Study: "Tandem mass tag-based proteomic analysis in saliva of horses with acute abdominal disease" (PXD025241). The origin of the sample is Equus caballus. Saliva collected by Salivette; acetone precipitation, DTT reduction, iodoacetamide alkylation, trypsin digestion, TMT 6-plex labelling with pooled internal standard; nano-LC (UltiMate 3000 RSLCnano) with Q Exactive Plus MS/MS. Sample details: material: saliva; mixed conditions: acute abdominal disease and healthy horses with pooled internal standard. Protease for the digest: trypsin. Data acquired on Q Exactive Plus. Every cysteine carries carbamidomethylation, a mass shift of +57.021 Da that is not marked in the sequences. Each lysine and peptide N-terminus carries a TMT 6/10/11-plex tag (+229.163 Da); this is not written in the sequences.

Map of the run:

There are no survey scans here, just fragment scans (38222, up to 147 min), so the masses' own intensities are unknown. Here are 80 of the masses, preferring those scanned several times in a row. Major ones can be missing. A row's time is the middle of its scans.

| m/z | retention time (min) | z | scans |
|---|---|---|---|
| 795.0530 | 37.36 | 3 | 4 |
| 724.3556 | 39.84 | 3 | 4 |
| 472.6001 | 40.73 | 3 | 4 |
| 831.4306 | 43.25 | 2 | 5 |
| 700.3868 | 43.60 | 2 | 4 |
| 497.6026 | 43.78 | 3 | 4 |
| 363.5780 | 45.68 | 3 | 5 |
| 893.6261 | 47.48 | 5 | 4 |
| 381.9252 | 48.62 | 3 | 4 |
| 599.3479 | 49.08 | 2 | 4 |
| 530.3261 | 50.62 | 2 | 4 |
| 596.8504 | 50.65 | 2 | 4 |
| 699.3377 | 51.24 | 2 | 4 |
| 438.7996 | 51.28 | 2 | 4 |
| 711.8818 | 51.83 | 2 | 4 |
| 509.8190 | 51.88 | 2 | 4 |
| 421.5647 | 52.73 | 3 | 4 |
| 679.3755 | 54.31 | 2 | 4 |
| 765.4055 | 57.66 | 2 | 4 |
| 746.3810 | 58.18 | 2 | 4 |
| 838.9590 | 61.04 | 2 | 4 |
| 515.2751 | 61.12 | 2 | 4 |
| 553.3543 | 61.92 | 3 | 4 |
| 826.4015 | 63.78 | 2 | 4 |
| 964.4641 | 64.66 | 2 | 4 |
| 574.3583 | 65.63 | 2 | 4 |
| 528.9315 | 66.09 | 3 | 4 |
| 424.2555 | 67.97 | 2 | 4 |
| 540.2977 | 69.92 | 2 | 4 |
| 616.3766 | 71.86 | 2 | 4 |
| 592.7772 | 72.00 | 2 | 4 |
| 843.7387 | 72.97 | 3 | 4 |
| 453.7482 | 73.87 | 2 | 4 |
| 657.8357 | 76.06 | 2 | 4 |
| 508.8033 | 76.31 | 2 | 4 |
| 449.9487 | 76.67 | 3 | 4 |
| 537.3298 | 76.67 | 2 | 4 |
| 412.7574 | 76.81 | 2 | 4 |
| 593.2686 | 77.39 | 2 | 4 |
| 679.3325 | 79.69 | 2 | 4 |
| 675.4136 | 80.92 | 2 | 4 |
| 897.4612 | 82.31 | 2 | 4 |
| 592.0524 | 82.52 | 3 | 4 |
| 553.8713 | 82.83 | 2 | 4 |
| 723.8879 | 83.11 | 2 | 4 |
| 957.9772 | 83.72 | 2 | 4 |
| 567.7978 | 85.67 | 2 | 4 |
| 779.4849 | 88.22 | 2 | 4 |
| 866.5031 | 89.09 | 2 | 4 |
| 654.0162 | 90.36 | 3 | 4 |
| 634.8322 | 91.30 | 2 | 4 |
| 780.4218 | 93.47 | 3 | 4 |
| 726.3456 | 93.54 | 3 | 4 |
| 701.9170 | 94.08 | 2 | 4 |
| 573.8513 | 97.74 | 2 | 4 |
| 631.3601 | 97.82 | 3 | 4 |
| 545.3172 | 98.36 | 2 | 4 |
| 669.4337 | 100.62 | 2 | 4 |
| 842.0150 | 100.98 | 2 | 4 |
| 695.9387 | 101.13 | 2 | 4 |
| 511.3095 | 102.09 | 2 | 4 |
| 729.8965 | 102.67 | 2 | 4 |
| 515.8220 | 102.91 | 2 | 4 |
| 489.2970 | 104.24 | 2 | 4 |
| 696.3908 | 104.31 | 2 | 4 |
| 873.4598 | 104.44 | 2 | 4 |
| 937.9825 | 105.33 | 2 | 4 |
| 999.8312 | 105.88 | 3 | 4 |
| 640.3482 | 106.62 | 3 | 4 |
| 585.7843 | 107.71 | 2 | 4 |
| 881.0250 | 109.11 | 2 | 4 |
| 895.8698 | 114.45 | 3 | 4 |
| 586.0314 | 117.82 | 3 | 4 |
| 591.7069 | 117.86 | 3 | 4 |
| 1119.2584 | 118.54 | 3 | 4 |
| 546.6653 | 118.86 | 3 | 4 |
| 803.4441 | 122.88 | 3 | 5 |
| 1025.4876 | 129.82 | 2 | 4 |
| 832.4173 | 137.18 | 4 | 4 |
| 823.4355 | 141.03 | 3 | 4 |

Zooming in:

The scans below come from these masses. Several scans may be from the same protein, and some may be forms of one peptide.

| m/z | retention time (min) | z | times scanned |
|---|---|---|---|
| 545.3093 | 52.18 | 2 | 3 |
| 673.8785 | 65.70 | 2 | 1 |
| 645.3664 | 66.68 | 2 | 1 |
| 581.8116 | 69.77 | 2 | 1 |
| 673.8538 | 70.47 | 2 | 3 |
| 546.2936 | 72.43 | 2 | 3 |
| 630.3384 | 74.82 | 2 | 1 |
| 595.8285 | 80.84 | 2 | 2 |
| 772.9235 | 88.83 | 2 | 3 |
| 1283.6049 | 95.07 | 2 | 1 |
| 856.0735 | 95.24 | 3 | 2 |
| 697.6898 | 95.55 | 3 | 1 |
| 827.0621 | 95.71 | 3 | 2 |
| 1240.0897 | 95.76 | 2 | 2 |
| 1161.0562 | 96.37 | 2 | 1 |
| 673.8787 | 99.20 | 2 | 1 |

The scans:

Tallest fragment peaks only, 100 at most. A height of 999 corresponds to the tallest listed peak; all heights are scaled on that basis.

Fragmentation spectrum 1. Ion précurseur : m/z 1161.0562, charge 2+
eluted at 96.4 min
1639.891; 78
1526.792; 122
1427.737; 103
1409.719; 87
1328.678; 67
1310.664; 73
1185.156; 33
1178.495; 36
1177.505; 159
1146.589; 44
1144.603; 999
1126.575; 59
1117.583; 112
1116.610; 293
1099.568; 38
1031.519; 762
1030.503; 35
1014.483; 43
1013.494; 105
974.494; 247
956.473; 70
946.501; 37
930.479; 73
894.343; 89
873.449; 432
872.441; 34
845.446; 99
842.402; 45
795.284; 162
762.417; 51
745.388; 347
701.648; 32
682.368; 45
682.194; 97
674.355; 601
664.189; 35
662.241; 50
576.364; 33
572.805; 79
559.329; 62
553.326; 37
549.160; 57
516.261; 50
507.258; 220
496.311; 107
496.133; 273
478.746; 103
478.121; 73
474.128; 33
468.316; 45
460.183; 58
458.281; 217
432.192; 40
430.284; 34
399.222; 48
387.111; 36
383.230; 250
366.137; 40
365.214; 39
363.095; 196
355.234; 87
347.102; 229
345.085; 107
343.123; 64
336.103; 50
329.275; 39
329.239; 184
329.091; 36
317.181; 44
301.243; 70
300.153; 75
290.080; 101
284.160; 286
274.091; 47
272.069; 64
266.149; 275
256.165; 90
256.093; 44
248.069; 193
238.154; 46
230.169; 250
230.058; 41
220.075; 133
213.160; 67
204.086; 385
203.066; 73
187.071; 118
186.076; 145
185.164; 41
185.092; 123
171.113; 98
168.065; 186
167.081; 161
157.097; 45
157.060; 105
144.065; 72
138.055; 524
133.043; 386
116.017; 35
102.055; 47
Annotation: y3 +SDD 336.103, y4 +C 496.133, y6 +GE 682.194, y7 +L 795.284, y8 +V 894.343, y11 +PSV 1177.505, b1 +V 329.239, b2 +E 458.281, b3 +T 559.329, b4 +D 674.355, b5 +A 745.388, b6 +Q 873.449, b7 +T 974.494, b8 +G 1031.519, b9 +L 1144.603, b11 +PS 1328.678, b12 +V 1427.737, b14 +VL 1639.891, y4-H2O 478.121, y6-H2O 664.189, b7-H2O 956.473, b8-H2O 1013.494, b8-NH3 1014.483, b9-H2O 1126.575, b11-H2O 1310.664, a1 301.243, a2 430.284, a7 946.501, a9 1116.610, internal PS-CO 157.097, internal PS-H2O 167.081, internal GL 171.113, internal PS 185.092, internal VL-CO 185.164, internal DA 187.071, internal SD 203.066, internal VL 213.160, internal CS-CO 220.075, internal CS-H2O 230.058, internal CS 248.069, internal PSV-H2O 266.149, internal EC-H2O 272.069, internal PSV 284.160, internal EC 290.080, internal LGE 300.153, internal GEC-H2O 329.091, internal CSD-H2O 345.085, internal GEC 347.102, internal CSD 363.095, internal PSVV 383.230, internal VLGE 399.222, internal LGEC 460.183, internal PSVVL 496.311, imm E 102.055, imm C(cam) 133.043, intact tag 230.169
ID: VETDAQTGLPSVVLGECSDD
Estimated probability: 0.99

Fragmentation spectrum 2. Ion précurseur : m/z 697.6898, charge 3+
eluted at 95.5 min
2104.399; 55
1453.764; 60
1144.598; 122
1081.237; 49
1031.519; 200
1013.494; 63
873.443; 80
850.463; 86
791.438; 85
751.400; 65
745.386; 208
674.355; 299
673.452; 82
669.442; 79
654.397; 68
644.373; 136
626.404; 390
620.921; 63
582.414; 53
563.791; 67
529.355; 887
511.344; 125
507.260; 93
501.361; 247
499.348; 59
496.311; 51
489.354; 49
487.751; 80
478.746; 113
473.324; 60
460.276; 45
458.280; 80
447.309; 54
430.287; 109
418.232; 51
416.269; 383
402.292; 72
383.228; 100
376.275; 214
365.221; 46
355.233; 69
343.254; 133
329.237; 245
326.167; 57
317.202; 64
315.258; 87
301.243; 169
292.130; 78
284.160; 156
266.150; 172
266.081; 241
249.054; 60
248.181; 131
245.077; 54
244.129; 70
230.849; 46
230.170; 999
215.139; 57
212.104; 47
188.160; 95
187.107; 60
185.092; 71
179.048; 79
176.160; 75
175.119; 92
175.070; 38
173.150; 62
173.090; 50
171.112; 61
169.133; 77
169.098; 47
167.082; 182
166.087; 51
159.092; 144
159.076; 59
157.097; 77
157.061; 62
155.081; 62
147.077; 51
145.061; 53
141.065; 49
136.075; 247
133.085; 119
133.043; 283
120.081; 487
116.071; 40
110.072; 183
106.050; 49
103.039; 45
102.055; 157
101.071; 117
Compared with scan 1, the neutral mass is about 230.05 Da lighter. Recurring here: that scan's b1, b2, b4, b5, b6, b8 and b9. Shifted by that mass: that scan's y3 to 106.050 (y1 here), y4 to 266.081 (y2 here).
Annotation: y1 +S 106.050, y2 +C 266.081, b1 +V 329.237, b2 +E 458.280, b4 +TD 674.355, b5 +A 745.386, b6 +Q 873.443, b8 +TG 1031.519, b9 +L 1144.598, b8-H2O 1013.494, a1 301.243, a2 430.287, imm Q 101.071, imm E 102.055, imm C(cam) 133.043, intact tag 230.170
ID: VETDAQTGLPSVVLGECS
Estimated probability: 0.99

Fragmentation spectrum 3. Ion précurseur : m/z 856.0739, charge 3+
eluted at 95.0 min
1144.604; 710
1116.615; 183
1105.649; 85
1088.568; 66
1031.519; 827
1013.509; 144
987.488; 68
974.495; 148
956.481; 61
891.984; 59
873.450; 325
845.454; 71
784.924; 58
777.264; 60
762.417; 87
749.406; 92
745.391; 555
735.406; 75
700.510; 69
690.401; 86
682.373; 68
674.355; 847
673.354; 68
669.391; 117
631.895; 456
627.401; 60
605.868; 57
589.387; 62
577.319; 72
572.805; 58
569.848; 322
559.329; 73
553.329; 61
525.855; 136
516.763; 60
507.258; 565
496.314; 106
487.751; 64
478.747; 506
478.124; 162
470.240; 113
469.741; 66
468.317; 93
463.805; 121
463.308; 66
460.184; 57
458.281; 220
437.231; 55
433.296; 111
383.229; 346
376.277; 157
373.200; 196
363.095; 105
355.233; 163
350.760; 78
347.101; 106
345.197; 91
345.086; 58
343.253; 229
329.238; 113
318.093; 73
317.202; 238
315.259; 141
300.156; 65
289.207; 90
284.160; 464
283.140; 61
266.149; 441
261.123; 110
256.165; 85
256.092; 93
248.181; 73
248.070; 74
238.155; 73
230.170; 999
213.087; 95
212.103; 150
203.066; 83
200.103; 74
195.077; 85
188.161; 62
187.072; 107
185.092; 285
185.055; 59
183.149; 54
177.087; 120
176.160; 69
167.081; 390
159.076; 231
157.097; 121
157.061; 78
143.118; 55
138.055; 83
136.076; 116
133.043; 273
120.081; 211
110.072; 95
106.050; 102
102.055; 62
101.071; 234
Against scan 1, the neutral mass is about 245.10 Da heavier. Recurring here: that scan's b2, b3, b4, b5, b6, b7, b8 and b9.
Annotation: y1 +S 106.050, y2 +A 177.087, b1 +V 329.238, b2 +E 458.281, b3 +T 559.329, b4 +D 674.355, b5 +A 745.391, b6 +Q 873.450, b7 +T 974.495, b8 +G 1031.519, b9 +L 1144.604, y2-H2O 159.076, b7-H2O 956.481, b8-H2O 1013.509, a6 845.454, a9 1116.615, internal PSV-H2O 266.149, internal PSV 284.160, internal LGE 300.156, internal SDD 318.093, internal CSD-H2O 345.086, internal GEC 347.101, internal CSD 363.095, internal PSVV 383.229, internal LGEC 460.184, internal CSDD 478.124, internal PSVVL 496.314, imm Q 101.071, imm E 102.055, imm C(cam) 133.043, intact tag 230.170
ID: VETDAQTGLPSVVLGECSDDSAS
Estimated probability: 0.99

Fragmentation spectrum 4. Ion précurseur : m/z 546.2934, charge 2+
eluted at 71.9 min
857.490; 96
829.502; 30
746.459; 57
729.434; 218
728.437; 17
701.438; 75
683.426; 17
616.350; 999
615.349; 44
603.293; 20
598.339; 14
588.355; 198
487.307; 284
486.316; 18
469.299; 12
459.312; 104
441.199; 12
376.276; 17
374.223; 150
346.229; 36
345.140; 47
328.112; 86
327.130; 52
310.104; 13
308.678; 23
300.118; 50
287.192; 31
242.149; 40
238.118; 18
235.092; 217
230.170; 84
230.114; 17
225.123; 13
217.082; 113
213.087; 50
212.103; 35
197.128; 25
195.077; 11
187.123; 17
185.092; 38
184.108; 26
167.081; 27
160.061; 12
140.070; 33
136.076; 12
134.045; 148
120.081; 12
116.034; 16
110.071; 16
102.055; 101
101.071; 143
Annotation: y1 +D 134.045, y2 +T 235.092, b1 +G 287.192, b2 +S 374.223, b3 +L 487.307, b4 +E 616.350, b5 +L 729.434, b6 +Q 857.490, y1-H2O 116.034, y2-H2O 217.082, y3-H2O 345.140, b3-H2O 469.299, b4-H2O 598.339, a2 346.229, a3 459.312, a4 588.355, a5 701.438, a6 829.502, internal QT-H2O 212.103, internal QT 230.114, internal LQ 242.149, imm Q 101.071, imm E 102.055, intact tag 230.170
ID: GSLELQTD
Estimated probability: 0.99

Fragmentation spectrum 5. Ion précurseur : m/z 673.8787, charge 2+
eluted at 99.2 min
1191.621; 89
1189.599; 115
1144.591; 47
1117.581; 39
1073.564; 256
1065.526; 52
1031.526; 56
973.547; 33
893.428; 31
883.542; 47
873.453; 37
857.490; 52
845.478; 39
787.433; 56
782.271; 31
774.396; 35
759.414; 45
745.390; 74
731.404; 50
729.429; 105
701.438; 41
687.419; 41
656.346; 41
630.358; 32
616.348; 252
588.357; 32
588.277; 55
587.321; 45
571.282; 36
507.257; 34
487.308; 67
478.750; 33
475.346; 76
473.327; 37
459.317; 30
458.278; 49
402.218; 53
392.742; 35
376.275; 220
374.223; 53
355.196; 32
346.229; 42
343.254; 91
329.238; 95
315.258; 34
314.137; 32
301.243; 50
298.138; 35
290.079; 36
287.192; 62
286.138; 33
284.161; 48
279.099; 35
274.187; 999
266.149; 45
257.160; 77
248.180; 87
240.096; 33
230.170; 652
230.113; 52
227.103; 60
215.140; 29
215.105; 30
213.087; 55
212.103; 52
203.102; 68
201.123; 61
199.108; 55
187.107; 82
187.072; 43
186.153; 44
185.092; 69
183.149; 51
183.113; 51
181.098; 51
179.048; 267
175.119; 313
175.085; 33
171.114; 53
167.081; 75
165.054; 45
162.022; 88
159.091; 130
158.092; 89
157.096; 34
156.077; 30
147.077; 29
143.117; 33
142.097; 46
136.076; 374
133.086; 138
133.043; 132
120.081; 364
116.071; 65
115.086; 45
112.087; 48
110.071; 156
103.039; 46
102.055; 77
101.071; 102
Against scan 4, this peptide measures about 255.17 Da heavier. Shared peaks include scan 4's b1, b2, b3, b4, b5 and b6.
Annotation: y1 +R 175.119, y2 +V 274.187, y6 731.404, b1 +G 287.192, b2 +S 374.223, b3 +L 487.308, b4 +E 616.348, b5 +L 729.429, b6 +Q 857.490, b8 +TD 1073.564, y1-NH3 158.092, y2-NH3 257.160, y8-NH3++ 478.750, a2 346.229, a3 459.317, a4 588.357, a5 701.438, imm Q 101.071, imm E 102.055, imm R-NH3 112.087, intact tag 230.170
ID: GSLELQTDVR
Estimated probability: 0.99

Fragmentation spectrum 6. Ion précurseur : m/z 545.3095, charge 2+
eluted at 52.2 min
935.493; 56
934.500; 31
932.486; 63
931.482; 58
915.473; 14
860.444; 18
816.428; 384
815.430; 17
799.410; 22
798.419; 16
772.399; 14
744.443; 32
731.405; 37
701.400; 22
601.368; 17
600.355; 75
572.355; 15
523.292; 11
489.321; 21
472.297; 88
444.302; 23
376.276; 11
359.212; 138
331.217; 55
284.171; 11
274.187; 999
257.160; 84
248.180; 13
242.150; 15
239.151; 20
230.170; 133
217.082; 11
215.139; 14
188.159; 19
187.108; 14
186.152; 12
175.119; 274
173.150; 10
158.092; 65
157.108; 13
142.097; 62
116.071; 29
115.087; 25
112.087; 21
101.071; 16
Against scan 5, the neutral mass is about 257.14 Da lighter. The peaks in common include that scan's y1, y2 and y6. Moved by the same mass: scan 5's b4 to 359.212 (b1 here), b5 to 472.297 (b2 here), b6 to 600.355 (b3 here), b8 to 816.428 (b5 here).
Annotation: y1 +R 175.119, y2 +V 274.187, y6 731.405, b1 +E 359.212, b2 +L 472.297, b3 +Q 600.355, b4 +T 701.400, b5 +D 816.428, y1-H2O 157.108, y1-NH3 158.092, y2-NH3 257.160, b5-H2O 798.419, b5-NH3 799.410, a1 331.217, a2 444.302, a3 572.355, internal TD 217.082, internal LQ 242.150, imm Q 101.071, imm R-NH3 112.087, intact tag 230.170
ID: ELQTDVR
Estimated probability: 0.99

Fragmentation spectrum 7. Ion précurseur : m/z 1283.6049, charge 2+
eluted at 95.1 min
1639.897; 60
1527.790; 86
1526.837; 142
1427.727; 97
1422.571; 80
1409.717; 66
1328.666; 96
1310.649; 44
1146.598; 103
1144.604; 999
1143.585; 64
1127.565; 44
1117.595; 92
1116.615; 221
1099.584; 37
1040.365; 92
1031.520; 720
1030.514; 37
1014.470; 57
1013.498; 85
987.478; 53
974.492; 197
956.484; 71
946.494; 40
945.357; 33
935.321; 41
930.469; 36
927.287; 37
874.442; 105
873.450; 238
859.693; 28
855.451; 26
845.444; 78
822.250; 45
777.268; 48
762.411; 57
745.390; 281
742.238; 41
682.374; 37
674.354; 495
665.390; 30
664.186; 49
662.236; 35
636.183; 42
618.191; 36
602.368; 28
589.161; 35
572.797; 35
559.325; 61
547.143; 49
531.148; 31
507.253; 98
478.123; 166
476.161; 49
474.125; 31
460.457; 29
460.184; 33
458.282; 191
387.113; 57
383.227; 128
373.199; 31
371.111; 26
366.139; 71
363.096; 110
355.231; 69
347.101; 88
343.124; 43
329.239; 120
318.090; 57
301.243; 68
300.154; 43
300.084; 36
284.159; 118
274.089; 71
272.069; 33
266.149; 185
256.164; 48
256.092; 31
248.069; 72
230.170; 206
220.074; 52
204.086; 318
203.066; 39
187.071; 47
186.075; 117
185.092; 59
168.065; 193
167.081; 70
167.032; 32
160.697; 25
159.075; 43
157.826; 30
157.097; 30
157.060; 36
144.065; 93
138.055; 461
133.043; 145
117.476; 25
Same neutral mass as scan 3, at another charge and at about the same time. Shared peaks include scan 3's b2, b3, b4, b5, b6, b7, b8 and b9.
Annotation: y9 927.287, y10 +L 1040.365, b1 +V 329.239, b2 +E 458.282, b3 +T 559.325, b4 +D 674.354, b5 +A 745.390, b6 +Q 873.450, b7 +T 974.492, b8 +G 1031.520, b9 +L 1144.604, b11 +PS 1328.666, b13 +VV 1526.837, b14 +L 1639.897, y2-H2O 159.075, y5-H2O 476.161, b6-H2O 855.451, b7-H2O 956.484, b8-H2O 1013.498, b9-NH3 1127.565, a1 301.243, internal PS-CO 157.097, internal PS-H2O 167.081, internal PS 185.092, internal DA 187.071, internal SD 203.066, internal CS-CO 220.074, internal CS 248.069, internal PSV-H2O 266.149, internal PSV 284.159, internal SDD-H2O 300.084, internal LGE 300.154, internal SDD 318.090, internal GEC 347.101, internal CSD 363.096, internal PSVV 383.227, internal LGEC 460.184, internal CSDD 478.123, imm C(cam) 133.043, intact tag 230.170
ID: VETDAQTGLPSVVLGECSDDSAS
Estimated probability: 0.99

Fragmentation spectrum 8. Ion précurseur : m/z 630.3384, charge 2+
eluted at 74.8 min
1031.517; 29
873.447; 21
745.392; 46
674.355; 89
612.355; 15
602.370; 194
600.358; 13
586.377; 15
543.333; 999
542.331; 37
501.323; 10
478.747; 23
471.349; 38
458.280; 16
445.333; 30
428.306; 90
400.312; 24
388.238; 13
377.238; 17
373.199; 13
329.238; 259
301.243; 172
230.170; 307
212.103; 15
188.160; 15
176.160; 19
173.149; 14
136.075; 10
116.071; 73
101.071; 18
Compared with scan 2, the neutral mass is about 831.39 Da lighter. Shared peaks include that scan's b1, b2, b4, b5, b6 and b8.
Annotation: y1 +P 116.071, b1 +V 329.238, b2 +E 458.280, b4 +TD 674.355, b5 +A 745.392, b6 +Q 873.447, b8 +TG 1031.517, a1 301.243, imm Q 101.071, intact tag 230.170
ID: VETDAQTGLP
Estimated probability: 0.99

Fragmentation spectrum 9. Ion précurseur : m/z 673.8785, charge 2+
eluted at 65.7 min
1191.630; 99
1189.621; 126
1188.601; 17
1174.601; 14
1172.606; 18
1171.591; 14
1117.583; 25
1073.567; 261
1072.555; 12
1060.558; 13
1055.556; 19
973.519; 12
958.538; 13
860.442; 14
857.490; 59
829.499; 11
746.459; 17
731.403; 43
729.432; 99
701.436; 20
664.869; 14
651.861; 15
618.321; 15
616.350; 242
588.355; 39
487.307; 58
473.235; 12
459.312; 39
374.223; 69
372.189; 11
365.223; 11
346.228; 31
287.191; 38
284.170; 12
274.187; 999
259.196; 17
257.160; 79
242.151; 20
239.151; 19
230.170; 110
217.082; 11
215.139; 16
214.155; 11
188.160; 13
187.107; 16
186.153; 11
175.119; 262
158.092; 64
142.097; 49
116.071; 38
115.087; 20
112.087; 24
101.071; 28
Same precursor as scan 5, but 34 min earlier. Shared peaks include scan 5's b3, b4, b5, b6, b8, y1, y2 and y6.
Annotation: y1 +R 175.119, y2 +V 274.187, y5 +QTD 618.321, y6 +L 731.403, y7 +E 860.442, y9 +SL 1060.558, b1 +G 287.191, b2 +S 374.223, b3 +L 487.307, b4 +E 616.350, b5 +L 729.432, b6 +Q 857.490, b7 +T 958.538, b8 +D 1073.567, y1-NH3 158.092, y2-NH3 257.160, y3-NH3 372.189, y4-NH3 473.235, b8-H2O 1055.556, a1 259.196, a2 346.228, a3 459.312, a4 588.355, a5 701.436, a6 829.499, precursor-H2O++ 664.869, internal LQ-CO 214.155, internal TD 217.082, internal LQ 242.151, imm Q 101.071, imm R-NH3 112.087, intact tag 230.170
ID: GSLELQTDVR
Estimated probability: 0.99

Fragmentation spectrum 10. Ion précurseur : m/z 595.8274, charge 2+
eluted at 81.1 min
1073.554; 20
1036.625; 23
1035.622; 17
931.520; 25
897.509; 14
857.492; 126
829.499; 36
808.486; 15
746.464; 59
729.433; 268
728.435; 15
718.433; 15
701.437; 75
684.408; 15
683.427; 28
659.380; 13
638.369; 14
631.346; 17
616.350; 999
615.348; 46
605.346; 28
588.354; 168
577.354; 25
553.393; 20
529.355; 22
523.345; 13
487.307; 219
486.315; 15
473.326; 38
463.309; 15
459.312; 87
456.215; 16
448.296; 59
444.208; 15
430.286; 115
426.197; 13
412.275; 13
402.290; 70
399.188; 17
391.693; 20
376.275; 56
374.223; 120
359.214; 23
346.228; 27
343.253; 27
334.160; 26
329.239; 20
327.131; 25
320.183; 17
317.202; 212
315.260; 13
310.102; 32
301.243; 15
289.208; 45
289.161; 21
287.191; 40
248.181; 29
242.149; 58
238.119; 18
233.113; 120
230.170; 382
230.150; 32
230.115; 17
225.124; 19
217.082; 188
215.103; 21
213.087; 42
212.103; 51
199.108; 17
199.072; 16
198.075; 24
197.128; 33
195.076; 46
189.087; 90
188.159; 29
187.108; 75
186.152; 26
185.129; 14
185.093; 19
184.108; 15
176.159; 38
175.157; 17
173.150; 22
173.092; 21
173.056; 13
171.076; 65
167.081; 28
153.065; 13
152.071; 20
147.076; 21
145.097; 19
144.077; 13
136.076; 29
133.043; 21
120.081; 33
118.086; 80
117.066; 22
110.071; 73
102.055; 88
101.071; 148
Relative to scan 4, this peptide measures about 99.07 Da heavier. Recurring here: scan 4's b1, b2, b3, b4, b5 and b6. Moved by the same mass: scan 4's y1 to 233.113 (y2 here), y2 to 334.160 (y3 here).
Annotation: y1 +V 118.086, y2 +D 233.113, y3 +T 334.160, b1 +G 287.191, b2 +S 374.223, b3 +L 487.307, b4 +E 616.350, b5 +L 729.433, b6 +Q 857.492, y2-H2O 215.103, y4-H2O 444.208, a2 346.228, a3 459.312, a4 588.354, a5 701.437, a6 829.499, imm Q 101.071, imm E 102.055, intact tag 230.170
ID: GSLELQTDV
Estimated probability: 0.99

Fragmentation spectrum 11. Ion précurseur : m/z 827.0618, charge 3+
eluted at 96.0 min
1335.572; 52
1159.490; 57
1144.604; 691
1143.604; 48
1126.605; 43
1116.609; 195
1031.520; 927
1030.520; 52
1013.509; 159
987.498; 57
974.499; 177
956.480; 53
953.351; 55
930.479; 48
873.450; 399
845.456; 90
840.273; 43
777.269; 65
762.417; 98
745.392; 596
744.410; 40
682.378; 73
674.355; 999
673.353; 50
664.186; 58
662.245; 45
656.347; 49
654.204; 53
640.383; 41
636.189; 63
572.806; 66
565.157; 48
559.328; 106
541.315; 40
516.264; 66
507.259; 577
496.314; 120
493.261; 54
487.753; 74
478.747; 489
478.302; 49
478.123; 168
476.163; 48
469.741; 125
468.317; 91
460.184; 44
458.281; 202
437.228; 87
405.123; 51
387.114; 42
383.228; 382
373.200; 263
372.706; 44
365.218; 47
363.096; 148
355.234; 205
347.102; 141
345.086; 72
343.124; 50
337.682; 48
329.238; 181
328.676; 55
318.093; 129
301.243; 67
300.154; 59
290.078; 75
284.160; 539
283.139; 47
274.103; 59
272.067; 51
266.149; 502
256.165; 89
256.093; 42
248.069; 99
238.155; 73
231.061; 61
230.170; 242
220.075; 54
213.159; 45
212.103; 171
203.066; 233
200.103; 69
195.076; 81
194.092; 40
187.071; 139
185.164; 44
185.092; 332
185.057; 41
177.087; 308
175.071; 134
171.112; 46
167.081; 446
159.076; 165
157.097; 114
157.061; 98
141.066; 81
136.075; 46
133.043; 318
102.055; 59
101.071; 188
Compared with scan 7, the neutral mass is about 87.03 Da lighter. The peaks in common include scan 7's b2, b3, b4, b5, b6, b7, b8 and b9. Moved by the same mass: scan 7's y9 to 840.273 (y8 here), y10 to 953.351 (y9 here).
Annotation: y2 +SA 177.087, y6 654.204, y8 +GE 840.273, y9 +L 953.351, y13 1335.572, b1 +V 329.238, b2 +E 458.281, b3 +T 559.328, b4 +D 674.355, b5 +A 745.392, b6 +Q 873.450, b7 +T 974.499, b8 +G 1031.520, b9 +L 1144.604, y2-H2O 159.076, y3-H2O 274.103, y5-H2O 476.163, y6-H2O 636.189, b3-H2O 541.315, b4-H2O 656.347, b7-H2O 956.480, b8-H2O 1013.509, a1 301.243, a6 845.456, a9 1116.609, internal PSV-H2O 266.149, internal PSV 284.160, internal LGE 300.154, internal SDD 318.093, internal CSD-H2O 345.086, internal GEC 347.102, internal CSD 363.096, internal PSVV 383.228, internal SDDS 405.123, internal LGEC 460.184, internal CSDD 478.123, internal PSVVL 496.314, imm Q 101.071, imm E 102.055, imm C(cam) 133.043, intact tag 230.170
ID: VETDAQTGLPSVVLGECSDDSA
Estimated probability: 0.99

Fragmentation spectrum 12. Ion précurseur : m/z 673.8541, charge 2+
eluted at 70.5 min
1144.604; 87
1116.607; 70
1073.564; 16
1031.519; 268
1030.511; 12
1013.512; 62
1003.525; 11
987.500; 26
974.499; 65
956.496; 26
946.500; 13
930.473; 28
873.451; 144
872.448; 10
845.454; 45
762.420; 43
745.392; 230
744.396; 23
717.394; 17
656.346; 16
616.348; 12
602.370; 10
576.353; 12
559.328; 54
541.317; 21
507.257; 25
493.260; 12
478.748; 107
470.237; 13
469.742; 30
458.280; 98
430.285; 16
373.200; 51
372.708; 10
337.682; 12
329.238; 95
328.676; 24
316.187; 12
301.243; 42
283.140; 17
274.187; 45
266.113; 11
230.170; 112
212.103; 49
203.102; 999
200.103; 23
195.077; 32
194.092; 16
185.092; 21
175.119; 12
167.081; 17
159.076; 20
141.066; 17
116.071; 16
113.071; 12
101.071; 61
Against scan 8, the neutral mass is about 87.03 Da heavier. Recurring here: scan 8's b1, b2, b5, b6 and b8. Moved by the same mass: scan 8's y1 to 203.102 (y2 here).
Annotation: y2 +PS 203.102, y3 +L 316.187, b1 +V 329.238, b2 +E 458.280, b3 +T 559.328, b5 +DA 745.392, b6 +Q 873.451, b7 +T 974.499, b8 +G 1031.519, b9 +L 1144.604, y2-H2O 185.092, b3-H2O 541.317, b4-H2O 656.346, b7-H2O 956.496, b8-H2O 1013.512, a1 301.243, a2 430.285, a5 717.394, a6 845.454, a7 946.500, a8 1003.525, a9 1116.607, internal TG-H2O 141.066, internal TG 159.076, internal AQ 200.103, imm Q 101.071, intact tag 230.170
ID: VETDAQTGLPS
Estimated probability: 0.99

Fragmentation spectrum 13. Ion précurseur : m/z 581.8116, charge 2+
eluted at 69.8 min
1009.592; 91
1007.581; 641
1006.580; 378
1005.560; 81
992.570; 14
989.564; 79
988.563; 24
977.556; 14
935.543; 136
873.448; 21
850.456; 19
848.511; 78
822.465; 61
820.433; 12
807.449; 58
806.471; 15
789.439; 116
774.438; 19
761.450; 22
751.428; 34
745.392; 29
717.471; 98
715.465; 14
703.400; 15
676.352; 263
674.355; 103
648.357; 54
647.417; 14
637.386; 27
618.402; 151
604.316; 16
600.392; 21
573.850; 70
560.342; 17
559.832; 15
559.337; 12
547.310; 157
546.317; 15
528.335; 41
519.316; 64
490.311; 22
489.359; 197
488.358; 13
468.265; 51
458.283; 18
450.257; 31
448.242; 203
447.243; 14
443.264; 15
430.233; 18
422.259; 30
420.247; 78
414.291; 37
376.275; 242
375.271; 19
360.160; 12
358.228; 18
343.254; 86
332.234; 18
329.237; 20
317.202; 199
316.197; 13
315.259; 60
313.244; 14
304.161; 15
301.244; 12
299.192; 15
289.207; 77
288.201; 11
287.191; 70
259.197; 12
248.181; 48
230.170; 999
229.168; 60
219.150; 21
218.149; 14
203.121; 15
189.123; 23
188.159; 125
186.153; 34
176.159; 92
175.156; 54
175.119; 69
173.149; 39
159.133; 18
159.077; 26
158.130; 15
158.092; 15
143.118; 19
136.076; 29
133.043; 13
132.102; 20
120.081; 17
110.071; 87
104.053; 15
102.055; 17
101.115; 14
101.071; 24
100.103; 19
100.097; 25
Against scan 8, this peptide measures about 97.05 Da lighter. Recurring here: that scan's b1, b2, b4, b5 and b6.
Annotation: y1 +L 132.102, y2 +G 189.123, b1 +V 329.237, b2 +E 458.283, b4 +TD 674.355, b5 +A 745.392, b6 +Q 873.448, a1 301.244, imm Q 101.071, imm E 102.055, intact tag 230.170
ID: VETDAQTGL
Estimated probability: 0.90

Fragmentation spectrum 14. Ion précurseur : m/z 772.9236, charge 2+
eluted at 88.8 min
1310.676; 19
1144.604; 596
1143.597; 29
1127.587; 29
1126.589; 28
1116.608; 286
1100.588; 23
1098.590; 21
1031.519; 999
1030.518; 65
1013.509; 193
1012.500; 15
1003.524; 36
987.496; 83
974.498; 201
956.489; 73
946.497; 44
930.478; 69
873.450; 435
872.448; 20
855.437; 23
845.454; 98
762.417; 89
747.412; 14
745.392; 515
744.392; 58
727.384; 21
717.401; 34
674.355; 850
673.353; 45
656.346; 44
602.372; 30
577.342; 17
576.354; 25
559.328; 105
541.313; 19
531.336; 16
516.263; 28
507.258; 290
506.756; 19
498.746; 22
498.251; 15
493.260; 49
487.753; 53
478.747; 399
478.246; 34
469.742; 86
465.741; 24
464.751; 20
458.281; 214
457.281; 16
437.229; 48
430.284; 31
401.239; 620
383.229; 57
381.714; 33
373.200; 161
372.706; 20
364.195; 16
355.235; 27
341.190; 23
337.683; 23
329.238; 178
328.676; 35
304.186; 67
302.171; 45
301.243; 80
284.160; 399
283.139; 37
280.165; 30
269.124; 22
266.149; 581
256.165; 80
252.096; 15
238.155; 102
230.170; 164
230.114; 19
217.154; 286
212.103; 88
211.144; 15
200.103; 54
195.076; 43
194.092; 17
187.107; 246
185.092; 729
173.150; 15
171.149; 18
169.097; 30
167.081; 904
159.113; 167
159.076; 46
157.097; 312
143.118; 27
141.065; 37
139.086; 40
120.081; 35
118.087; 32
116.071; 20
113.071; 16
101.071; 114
Compared with scan 12, the neutral mass is about 198.14 Da heavier. Recurring here: scan 12's b1, b2, b3, b5, b6, b7, b8 and b9. Moved by the same mass: scan 12's y2 to 401.239 (y4 here).
Annotation: y1 +V 118.087, y2 +V 217.154, y3 +S 304.186, y4 +P 401.239, b1 +V 329.238, b2 +E 458.281, b3 +T 559.328, b4 +D 674.355, b5 +A 745.392, b6 +Q 873.450, b7 +T 974.498, b8 +G 1031.519, b9 +L 1144.604, y4-H2O 383.229, b3-H2O 541.313, b4-H2O 656.346, b5-H2O 727.384, b6-H2O 855.437, b7-H2O 956.489, b8-H2O 1013.509, b9-H2O 1126.589, b9-NH3 1127.587, b11-H2O 1310.676, a1 301.243, a2 430.284, a3 531.336, a5 717.401, a6 845.454, a7 946.497, a8 1003.524, a9 1116.608, internal TG-H2O 141.065, internal PS-CO 157.097, internal TG 159.076, internal SV-CO 159.113, internal PS-H2O 167.081, internal SV-H2O 169.097, internal PS 185.092, internal SV 187.107, internal AQ 200.103, internal LP 211.144, internal QT-H2O 212.103, internal QT 230.114, internal PSV-H2O 266.149, internal PSV 284.160, imm Q 101.071, intact tag 230.170
ID: VETDAQTGLPSVV
Estimated probability: 0.99

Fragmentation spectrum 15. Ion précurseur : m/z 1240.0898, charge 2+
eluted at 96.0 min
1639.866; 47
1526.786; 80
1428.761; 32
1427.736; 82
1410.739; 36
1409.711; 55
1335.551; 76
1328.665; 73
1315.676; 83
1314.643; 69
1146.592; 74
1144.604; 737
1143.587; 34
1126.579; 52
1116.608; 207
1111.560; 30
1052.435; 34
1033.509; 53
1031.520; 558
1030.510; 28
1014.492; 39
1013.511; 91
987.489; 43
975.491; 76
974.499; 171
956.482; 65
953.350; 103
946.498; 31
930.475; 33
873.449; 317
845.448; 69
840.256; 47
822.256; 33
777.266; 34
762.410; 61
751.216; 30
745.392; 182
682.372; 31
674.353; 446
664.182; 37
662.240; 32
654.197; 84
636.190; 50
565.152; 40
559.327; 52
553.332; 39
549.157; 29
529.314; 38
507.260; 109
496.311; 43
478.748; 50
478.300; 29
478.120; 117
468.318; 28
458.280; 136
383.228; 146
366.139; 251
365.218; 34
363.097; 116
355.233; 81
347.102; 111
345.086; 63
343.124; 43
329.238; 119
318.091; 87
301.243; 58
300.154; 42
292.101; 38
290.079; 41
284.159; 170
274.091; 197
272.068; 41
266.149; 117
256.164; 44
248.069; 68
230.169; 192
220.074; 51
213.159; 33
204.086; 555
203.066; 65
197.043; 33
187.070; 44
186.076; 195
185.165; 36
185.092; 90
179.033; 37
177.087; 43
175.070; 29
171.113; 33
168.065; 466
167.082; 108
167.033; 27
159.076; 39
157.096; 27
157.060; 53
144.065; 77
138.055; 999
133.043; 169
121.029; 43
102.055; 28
Same neutral mass as scan 11, in a different charge state and at about the same time. Shared peaks include scan 11's b6, b7, b8, b9, y2, y6, y8 and y9.
Annotation: y2 +SA 177.087, y6 654.197, y8 +GE 840.256, y9 +L 953.350, b1 +V 329.238, b2 +E 458.280, b3 +T 559.327, b4 +D 674.353, b5 +A 745.392, b6 +Q 873.449, b7 +T 974.499, b8 +G 1031.520, b9 +L 1144.604, y2-H2O 159.076, y6-H2O 636.190, y8-H2O 822.256, b7-H2O 956.482, b8-H2O 1013.511, b8-NH3 1014.492, b9-H2O 1126.579, b12-NH3 1410.739, a1 301.243, a7 946.498, a9 1116.608, internal PSV-H2O 266.149, internal PSV 284.159, internal LGE 300.154, internal SDD 318.091, internal CSD-H2O 345.086, internal GEC 347.102, internal CSD 363.097, internal PSVV 383.228, internal CSDD 478.120, internal PSVVL 496.311, internal PSVVLG 553.332, imm E 102.055, imm C(cam) 133.043, intact tag 230.169
ID: VETDAQTGLPSVVLGECSDDSA
Estimated probability: 0.99

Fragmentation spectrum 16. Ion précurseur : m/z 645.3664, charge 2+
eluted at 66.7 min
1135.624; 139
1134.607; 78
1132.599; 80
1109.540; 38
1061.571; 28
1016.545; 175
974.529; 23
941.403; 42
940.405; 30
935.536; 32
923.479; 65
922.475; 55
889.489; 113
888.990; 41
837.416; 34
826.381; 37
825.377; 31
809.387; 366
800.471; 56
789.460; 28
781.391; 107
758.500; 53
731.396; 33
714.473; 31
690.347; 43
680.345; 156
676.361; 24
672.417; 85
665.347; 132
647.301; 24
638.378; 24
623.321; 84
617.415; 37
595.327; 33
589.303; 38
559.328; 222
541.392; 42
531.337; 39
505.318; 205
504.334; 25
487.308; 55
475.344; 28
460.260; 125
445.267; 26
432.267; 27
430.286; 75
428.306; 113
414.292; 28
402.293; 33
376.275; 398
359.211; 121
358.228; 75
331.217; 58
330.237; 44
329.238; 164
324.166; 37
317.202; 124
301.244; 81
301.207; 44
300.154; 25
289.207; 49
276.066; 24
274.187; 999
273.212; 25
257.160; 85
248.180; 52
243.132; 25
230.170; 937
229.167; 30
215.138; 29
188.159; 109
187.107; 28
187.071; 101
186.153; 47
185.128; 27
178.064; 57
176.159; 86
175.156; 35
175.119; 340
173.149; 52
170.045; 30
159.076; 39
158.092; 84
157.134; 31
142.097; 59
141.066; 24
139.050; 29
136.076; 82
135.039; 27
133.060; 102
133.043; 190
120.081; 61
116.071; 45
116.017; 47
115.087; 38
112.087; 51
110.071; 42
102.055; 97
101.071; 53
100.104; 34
Compared with scan 9, the neutral mass is about 57.02 Da lighter. Recurring here: that scan's y1 and y2. Moved by the same mass: that scan's b2 to 317.202 (b1 here), b3 to 430.286 (b2 here), b4 to 559.328 (b3 here), b5 to 672.417 (b4 here), b6 to 800.471 (b5 here).
Annotation: y1 +R 175.119, y2 +V 274.187, b1 +S 317.202, b2 +L 430.286, b3 +E 559.328, b4 +L 672.417, b5 +Q 800.471, b7 +TD 1016.545, y1-NH3 158.092, y2-NH3 257.160, a1 289.207, a2 402.293, a3 531.337, imm Q 101.071, imm E 102.055, imm R-NH3 112.087, intact tag 230.170
ID: SLELQTDVR
Estimated probability: 0.99

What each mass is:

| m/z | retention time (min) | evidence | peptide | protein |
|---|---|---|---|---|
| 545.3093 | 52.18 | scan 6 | ELQTDVR | Parotid secretory protein (Q0PMN3) |
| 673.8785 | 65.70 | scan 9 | GSLELQTDVR | Parotid secretory protein (Q0PMN3) |
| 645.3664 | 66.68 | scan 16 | SLELQTDVR | Parotid secretory protein (Q0PMN3) |
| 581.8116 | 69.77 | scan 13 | VETDAQTGL | Parotid secretory protein (Q0PMN3) |
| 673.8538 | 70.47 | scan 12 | VETDAQTGLPS | Parotid secretory protein (Q0PMN3) |
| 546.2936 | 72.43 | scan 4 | GSLELQTD | Parotid secretory protein (Q0PMN3) |
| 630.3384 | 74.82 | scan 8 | VETDAQTGLP | Parotid secretory protein (Q0PMN3) |
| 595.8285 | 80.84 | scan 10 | GSLELQTDV | Parotid secretory protein (Q0PMN3) |
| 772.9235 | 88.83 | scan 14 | VETDAQTGLPSVV | Parotid secretory protein (Q0PMN3) |
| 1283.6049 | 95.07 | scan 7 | VETDAQTGLPSVVLGECSDDSAS | Parotid secretory protein (Q0PMN3) |
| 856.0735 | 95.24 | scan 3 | VETDAQTGLPSVVLGECSDDSAS | Parotid secretory protein (Q0PMN3) |
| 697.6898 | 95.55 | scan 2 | VETDAQTGLPSVVLGECS | Parotid secretory protein (Q0PMN3) |
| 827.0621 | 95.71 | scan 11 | VETDAQTGLPSVVLGECSDDSA | Parotid secretory protein (Q0PMN3) |
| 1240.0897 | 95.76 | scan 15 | VETDAQTGLPSVVLGECSDDSA | Parotid secretory protein (Q0PMN3) |
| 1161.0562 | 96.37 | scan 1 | VETDAQTGLPSVVLGECSDD | Parotid secretory protein (Q0PMN3) |
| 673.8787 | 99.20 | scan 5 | GSLELQTDVR | Parotid secretory protein (Q0PMN3) |

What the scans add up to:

- Scans 1, 2, 3, 4, 5, 6, 7, 8, 9, 10, 11, 12, 13, 14, 15 and 16: 13 peptides of Parotid secretory protein (Q0PMN3). These scans cover residues 148-180 of its 249 residues.